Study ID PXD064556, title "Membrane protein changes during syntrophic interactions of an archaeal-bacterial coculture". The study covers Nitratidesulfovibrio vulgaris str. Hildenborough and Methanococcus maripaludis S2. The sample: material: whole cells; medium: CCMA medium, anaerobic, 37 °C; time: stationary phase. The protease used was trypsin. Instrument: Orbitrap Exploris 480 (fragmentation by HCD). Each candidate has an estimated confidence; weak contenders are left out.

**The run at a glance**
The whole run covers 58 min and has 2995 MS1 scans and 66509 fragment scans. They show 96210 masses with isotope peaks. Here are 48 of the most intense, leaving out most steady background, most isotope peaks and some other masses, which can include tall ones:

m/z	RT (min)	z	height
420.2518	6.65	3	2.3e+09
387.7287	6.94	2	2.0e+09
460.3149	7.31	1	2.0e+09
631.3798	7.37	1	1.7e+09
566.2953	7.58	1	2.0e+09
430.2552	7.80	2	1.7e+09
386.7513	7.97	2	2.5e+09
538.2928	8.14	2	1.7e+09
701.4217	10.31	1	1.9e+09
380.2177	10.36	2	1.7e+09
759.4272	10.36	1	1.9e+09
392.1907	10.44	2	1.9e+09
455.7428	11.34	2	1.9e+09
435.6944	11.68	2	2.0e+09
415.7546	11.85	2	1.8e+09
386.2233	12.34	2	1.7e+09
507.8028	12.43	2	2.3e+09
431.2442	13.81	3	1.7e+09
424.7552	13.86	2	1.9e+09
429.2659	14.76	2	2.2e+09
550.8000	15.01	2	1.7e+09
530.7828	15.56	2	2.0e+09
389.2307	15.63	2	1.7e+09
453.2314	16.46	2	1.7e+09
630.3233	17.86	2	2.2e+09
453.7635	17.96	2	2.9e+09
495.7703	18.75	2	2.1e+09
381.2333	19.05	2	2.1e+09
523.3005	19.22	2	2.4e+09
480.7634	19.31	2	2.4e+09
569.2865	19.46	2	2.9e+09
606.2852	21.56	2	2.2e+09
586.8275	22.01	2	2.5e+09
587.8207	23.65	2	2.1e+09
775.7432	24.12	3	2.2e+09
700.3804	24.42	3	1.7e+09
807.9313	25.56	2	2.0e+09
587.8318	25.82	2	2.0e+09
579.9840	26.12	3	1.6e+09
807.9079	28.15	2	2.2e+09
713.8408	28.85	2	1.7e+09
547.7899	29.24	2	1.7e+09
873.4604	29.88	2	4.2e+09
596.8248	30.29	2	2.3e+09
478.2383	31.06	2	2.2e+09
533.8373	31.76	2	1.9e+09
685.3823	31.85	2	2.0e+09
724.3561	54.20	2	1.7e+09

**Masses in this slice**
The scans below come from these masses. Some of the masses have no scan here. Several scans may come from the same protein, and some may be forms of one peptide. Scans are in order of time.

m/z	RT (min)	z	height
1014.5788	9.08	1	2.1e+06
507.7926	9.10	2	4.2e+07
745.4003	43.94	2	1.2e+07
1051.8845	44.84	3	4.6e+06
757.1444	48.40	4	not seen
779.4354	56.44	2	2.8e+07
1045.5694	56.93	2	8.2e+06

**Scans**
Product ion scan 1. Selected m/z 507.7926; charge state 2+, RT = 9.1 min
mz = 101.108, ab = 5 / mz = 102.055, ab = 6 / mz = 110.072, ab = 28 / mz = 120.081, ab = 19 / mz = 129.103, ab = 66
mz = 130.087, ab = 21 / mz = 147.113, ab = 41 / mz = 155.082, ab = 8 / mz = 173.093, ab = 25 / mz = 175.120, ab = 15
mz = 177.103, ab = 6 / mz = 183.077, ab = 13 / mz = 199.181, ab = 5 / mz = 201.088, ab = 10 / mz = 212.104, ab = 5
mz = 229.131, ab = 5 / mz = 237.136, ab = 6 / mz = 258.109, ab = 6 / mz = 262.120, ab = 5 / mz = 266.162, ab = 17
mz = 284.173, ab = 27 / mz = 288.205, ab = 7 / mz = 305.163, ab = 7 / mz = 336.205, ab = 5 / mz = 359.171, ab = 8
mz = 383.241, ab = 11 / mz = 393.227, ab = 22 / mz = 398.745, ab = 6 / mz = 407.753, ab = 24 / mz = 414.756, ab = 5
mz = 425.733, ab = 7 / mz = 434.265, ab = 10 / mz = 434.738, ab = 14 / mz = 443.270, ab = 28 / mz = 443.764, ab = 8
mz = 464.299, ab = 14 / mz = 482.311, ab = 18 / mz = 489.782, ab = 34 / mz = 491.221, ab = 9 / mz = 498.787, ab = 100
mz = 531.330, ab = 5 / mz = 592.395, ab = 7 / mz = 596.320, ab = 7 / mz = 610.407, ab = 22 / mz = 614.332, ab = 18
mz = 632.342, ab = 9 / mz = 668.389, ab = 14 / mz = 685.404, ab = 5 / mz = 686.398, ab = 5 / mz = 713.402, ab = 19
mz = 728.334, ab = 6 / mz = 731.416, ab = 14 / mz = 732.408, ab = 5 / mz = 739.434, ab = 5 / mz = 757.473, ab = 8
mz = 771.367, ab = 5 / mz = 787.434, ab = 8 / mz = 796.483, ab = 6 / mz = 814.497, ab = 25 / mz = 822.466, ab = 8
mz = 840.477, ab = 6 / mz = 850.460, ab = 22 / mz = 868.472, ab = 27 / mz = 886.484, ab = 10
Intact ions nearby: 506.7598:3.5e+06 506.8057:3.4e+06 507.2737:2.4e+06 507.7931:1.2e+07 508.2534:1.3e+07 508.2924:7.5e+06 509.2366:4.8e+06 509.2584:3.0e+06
Candidate: EAGFKVVHK - 99%
Assigned peaks:
101.108: immonium K
102.055: a1
110.072: immonium H
120.081: immonium F
129.103: y1-H2O
130.087: y1-NH3
147.113: y1
173.093: a2
183.077: b2-H2O
201.088: b2
237.136: internal VH
258.109: b3
266.162: y2-H2O
284.173: y2
336.205: internal VVH
383.241: y3
407.753: y7²⁺
425.733: b8-H2O²⁺
434.738: b8²⁺
443.270: y8²⁺
464.299: y4-H2O
482.311: y4
498.787: precursor-H2O²⁺
610.407: y5
614.332: b6-H2O
632.342: b6
713.402: b7-H2O
731.416: b7
757.473: y6
814.497: y7
840.477: a8
850.460: b8-H2O
868.472: b8

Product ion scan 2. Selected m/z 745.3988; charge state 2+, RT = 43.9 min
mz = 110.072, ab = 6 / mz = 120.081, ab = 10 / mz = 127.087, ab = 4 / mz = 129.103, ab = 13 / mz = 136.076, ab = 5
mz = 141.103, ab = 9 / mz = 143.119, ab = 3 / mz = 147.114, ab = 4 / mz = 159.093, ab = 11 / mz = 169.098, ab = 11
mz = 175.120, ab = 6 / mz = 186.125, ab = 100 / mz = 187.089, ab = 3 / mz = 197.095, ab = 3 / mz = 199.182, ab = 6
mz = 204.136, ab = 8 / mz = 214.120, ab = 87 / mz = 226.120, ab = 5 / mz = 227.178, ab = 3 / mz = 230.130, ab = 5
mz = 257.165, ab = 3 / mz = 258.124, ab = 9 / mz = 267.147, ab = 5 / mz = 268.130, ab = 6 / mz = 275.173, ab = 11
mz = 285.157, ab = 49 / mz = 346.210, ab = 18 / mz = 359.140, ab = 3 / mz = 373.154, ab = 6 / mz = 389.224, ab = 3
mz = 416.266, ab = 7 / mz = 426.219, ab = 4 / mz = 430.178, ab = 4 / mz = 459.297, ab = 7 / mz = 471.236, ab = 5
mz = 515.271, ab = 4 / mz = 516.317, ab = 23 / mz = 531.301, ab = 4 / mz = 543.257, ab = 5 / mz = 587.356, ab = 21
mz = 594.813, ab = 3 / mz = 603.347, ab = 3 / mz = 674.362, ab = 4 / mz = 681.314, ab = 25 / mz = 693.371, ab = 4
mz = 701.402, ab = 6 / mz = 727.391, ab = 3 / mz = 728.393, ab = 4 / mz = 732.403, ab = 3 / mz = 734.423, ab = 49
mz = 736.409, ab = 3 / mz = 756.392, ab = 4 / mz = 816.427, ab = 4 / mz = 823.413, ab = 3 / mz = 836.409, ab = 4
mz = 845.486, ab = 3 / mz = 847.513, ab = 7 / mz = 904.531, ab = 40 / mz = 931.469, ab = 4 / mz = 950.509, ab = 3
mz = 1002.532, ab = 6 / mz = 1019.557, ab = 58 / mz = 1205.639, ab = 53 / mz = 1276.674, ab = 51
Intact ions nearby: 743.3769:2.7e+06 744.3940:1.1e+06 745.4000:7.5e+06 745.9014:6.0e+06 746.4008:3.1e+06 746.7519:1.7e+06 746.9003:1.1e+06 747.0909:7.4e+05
Candidate: NVAWDGIFAGLAAGK - 99%
Assigned peaks:
120.081: immonium F
129.103: y1-H2O
147.114: y1
159.093: immonium W
186.125: a2
197.095: b2-NH3
204.136: y2
214.120: b2
230.130: internal AW-CO
257.165: a3
258.124: internal AW
267.147: b3-H2O
268.130: b3-NH3
275.173: y3
285.157: b3
346.210: y4
373.154: internal AWD
459.297: y5
471.236: b4
516.317: y6
587.356: y7
594.813: y12-NH3²⁺
734.423: y8
847.513: y9
904.531: y10
1002.532: y11-NH3
1019.557: y11
1205.639: y12
1276.674: y13

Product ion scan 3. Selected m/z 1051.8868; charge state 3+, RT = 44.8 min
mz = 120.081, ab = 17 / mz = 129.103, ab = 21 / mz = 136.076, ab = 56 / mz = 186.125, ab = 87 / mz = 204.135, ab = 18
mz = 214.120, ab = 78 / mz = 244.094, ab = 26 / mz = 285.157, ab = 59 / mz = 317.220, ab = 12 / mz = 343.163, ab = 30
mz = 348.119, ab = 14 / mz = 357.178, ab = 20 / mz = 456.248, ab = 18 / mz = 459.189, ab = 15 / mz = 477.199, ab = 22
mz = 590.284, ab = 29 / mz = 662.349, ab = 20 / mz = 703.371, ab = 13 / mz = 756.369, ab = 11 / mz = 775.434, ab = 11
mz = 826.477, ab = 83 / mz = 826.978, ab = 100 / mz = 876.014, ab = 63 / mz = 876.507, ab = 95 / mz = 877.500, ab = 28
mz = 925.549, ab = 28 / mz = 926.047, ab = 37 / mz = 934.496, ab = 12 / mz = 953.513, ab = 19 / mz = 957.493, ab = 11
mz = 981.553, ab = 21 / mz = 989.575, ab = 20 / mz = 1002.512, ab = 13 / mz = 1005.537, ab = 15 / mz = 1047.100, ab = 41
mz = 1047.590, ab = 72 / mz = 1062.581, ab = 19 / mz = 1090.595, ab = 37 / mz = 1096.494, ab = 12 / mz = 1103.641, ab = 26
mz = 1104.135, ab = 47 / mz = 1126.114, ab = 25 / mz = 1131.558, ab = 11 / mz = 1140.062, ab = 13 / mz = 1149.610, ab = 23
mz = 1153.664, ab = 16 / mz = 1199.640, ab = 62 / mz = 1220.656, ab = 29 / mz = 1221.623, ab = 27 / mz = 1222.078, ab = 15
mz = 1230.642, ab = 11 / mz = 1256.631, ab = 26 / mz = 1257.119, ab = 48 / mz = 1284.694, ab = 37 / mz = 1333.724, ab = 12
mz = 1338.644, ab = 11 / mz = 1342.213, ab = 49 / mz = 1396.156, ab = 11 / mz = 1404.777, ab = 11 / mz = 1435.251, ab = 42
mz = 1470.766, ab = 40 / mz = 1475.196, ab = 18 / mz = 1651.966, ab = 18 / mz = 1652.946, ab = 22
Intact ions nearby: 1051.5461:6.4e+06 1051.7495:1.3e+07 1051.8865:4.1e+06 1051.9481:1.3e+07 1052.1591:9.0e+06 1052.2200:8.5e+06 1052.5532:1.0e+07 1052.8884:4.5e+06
Candidate: NVAWDGIFAGLAAGKYDAIASSVTITEERK - 99%
Assigned peaks:
120.081: immonium F
129.103: y1-H2O
136.076: immonium Y
186.125: a2
214.120: b2
285.157: b3
662.349: y5
756.369: b7
775.434: y6
934.496: y17²⁺
1005.537: y19²⁺
1062.581: y9
1090.595: y21²⁺
1126.114: y22²⁺
1149.610: y10
1199.640: y23²⁺
1220.656: y11
1284.694: y25²⁺
1333.724: y12
1342.213: y26²⁺
1404.777: y13
1435.251: y27²⁺
1470.766: y28²⁺

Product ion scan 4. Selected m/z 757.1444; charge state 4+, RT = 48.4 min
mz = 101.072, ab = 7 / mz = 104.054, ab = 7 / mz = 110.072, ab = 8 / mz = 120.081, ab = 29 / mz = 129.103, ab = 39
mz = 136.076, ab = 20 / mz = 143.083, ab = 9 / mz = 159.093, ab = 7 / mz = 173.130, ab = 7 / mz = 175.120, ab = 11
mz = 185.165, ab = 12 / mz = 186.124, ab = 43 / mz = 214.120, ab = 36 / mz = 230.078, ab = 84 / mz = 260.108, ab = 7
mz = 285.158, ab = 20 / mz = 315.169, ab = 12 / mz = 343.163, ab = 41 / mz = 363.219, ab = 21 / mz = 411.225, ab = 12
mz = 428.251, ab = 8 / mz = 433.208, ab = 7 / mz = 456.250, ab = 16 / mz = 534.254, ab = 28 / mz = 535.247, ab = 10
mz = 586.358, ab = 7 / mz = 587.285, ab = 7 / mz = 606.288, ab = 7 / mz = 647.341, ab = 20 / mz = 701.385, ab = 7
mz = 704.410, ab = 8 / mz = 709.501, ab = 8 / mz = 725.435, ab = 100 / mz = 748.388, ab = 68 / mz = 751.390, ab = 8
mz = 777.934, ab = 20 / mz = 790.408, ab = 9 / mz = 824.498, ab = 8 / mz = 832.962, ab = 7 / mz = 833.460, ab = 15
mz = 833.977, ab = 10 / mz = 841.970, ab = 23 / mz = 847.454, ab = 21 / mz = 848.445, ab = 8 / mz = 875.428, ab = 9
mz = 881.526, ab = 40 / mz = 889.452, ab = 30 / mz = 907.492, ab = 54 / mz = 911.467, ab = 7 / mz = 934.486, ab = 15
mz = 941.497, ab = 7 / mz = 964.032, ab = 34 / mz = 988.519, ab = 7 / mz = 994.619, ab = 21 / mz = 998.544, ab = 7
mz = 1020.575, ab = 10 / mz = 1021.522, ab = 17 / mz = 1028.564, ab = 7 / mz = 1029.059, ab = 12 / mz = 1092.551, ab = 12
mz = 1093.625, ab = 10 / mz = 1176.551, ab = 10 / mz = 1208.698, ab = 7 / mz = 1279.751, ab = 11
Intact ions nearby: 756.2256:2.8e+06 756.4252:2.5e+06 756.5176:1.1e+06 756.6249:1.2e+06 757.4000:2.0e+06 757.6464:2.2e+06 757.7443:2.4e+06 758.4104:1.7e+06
Compared with scan 3, this peptide measures about 128.09 Da lighter. Recurring here: that scan's b2 and b3. Moved by the same mass: scan 3's y5 to 534.254 (y4 here), y6 to 647.341 (y5 here), y9 to 934.486 (y8 here), y10 to 1021.522 (y9 here), y11 to 1092.551 (y10 here).
Candidate: NVAWDGIFAGLAAGKYDAIASSVTITEER - 90%
Assigned peaks:
120.081: immonium F
136.076: immonium Y
159.093: immonium W
175.120: y1
186.124: a2
214.120: b2
285.158: b3
315.169: y5-H2O²⁺
433.208: y3
534.254: y4
647.341: y5
748.388: y6
847.454: y7
875.428: b17²⁺
934.486: y8
941.497: y18²⁺
1021.522: y9
1092.551: y10
Another precursor seems to contribute: KAAVILISDGEANVGMDPVTAAK (3+, m/z 757.41): y6 586.358, y7 701.385, b7 709.501, y9 889.452, y10 988.519

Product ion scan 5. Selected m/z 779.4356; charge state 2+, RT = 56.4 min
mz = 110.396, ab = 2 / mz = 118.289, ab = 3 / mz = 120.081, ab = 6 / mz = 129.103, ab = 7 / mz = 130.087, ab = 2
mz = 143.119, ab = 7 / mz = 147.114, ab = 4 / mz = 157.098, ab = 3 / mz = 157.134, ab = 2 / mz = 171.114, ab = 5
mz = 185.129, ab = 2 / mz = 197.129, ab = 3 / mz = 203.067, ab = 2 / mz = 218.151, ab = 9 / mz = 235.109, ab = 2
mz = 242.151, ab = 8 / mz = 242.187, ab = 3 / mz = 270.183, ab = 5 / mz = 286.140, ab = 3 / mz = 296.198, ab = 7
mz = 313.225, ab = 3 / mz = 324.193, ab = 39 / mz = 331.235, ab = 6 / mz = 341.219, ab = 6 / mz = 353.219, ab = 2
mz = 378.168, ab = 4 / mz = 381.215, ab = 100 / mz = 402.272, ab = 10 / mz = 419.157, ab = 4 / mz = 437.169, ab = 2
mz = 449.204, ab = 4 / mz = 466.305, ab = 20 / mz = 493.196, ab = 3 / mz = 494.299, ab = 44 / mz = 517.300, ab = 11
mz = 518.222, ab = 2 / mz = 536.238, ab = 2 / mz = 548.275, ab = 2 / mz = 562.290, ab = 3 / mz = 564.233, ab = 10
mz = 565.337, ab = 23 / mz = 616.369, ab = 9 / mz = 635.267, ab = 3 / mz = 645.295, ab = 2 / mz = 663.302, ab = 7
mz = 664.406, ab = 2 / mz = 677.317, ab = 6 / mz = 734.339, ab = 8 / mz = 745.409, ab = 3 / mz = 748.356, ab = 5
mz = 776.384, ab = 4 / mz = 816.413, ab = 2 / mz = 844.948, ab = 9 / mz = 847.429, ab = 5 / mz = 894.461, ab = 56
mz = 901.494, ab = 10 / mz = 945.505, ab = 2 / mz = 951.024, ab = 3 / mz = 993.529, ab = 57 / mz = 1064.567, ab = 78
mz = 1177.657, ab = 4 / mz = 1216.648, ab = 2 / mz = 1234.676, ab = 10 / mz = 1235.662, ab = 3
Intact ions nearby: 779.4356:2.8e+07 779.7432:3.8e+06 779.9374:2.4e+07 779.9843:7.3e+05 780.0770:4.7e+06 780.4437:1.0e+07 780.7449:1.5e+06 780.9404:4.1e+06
Candidate: (pyro)-QIVGLAVDYVDAIAK - 99%
Assigned peaks:
129.103: y1-H2O
130.087: y1-NH3
143.119: internal GL-CO
147.114: y1
157.098: internal VG
157.134: internal LA-CO
171.114: internal GL
185.129: internal LA
197.129: a2
218.151: y2
242.151: internal GLA
270.183: internal IVG
286.140: internal AVD
296.198: a3
313.225: y3-H2O
324.193: b3
331.235: y3
341.219: internal VGLA
353.219: a4
378.168: internal VDY
381.215: b4
402.272: y4
449.204: internal AVDY
466.305: a5
493.196: internal DYVD
494.299: b5
517.300: y5
565.337: b6
616.369: y6
664.406: b7
894.461: y8
993.529: y9
1064.567: y10
1177.657: y11
1234.676: y12
Another precursor seems to contribute: SDFSVIGTWKDDIKIDAEAVK (3+, m/z 779.74): b2 203.067, b4 437.169, b5 536.238, y7 745.409, y11 1216.648

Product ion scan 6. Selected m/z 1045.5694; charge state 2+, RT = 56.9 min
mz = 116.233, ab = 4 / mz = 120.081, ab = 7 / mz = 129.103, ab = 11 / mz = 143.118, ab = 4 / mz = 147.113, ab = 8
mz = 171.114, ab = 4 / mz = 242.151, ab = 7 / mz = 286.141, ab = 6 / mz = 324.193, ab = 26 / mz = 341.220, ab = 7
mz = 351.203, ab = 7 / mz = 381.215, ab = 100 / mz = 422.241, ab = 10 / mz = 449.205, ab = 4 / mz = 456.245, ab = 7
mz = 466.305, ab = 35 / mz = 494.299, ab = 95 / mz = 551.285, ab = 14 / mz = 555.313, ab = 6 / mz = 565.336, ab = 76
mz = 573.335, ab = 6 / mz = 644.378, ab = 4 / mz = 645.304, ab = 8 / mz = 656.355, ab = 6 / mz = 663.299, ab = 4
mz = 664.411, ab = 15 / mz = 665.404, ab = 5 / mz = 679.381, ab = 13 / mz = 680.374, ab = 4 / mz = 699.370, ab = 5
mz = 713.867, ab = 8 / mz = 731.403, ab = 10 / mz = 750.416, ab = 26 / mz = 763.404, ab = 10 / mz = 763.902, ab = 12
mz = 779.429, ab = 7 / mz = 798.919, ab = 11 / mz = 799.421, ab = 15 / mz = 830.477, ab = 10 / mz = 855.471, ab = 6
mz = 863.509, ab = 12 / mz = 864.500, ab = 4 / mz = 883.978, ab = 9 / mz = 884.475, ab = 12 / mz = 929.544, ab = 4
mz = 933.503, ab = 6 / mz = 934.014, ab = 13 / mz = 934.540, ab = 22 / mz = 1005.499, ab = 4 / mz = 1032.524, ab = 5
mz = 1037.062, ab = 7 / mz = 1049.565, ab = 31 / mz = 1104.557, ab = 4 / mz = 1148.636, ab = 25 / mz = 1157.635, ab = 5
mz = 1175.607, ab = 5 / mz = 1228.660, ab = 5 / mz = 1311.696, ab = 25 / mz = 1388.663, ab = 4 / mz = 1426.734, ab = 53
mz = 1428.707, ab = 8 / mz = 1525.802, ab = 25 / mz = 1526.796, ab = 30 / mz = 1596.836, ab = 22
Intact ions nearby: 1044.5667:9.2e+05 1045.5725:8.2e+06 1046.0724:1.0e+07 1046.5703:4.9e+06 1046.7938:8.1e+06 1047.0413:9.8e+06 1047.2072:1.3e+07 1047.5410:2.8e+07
Relative to scan 5, the neutral mass is about 532.27 Da heavier. Shared peaks include that scan's b3, b4, b5, b6, b7 and y1. Moved by the same mass: scan 5's y2 to 750.416 (y7 here), y3 to 863.509 (y8 here), y4 to 934.540 (y9 here), y5 to 1049.565 (y10 here), y6 to 1148.636 (y11 here).
Candidate: (pyro)-QIVGLAVDYVDAIAKEAGFK - 99%
Assigned peaks:
120.081: immonium F
129.103: y1-H2O
143.118: internal GL-CO
147.113: y1
171.114: internal GL
242.151: internal GLA
286.141: internal AVD
324.193: b3
341.220: internal VGLA
351.203: y3
381.215: b4
422.241: y4
449.205: internal AVDY
466.305: a5
494.299: b5
551.285: y5
565.336: b6
656.355: y12²⁺
664.411: b7
679.381: y6
713.867: y13²⁺
750.416: y7
763.404: y14²⁺
763.902: y14²⁺ M+1
779.429: b8
798.919: y15²⁺
799.421: y15²⁺ M+1
855.471: y16²⁺
863.509: y8
883.978: y17²⁺
884.475: y17²⁺ M+1
933.503: y18²⁺
934.540: y9
1037.062: precursor-NH3²⁺
1049.565: y10
1148.636: y11
1311.696: y12
1426.734: y13
1525.802: y14
1526.796: y14 M+1
1596.836: y15

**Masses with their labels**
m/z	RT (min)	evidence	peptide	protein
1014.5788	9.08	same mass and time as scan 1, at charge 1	EAGFKVVHK	Amino acid ABC transporter, periplasmic amino acid-binding protein (Q72CP5)
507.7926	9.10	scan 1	EAGFKVVHK	Amino acid ABC transporter, periplasmic amino acid-binding protein (Q72CP5)
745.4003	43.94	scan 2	NVAWDGIFAGLAAGK	Amino acid ABC transporter, periplasmic amino acid-binding protein (Q72CP5)
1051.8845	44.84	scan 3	NVAWDGIFAGLAAGKYDAIASSVTITEERK	Amino acid ABC transporter, periplasmic amino acid-binding protein (Q72CP5)
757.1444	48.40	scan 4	NVAWDGIFAGLAAGKYDAIASSVTITEER	Amino acid ABC transporter, periplasmic amino acid-binding protein (Q72CP5)
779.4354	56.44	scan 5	(pyro)-QIVGLAVDYVDAIAK	Amino acid ABC transporter, periplasmic amino acid-binding protein (Q72CP5)
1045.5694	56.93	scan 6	(pyro)-QIVGLAVDYVDAIAKEAGFK	Amino acid ABC transporter, periplasmic amino acid-binding protein (Q72CP5)

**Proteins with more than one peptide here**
- Scans 1, 2, 3, 4, 5 and 6: 6 peptides of Amino acid ABC transporter, periplasmic amino acid-binding protein (DVU_1238, Q72CP5, Nitratidesulfovibrio vulgaris). These scans cover residues 44-97 of its 246 residues.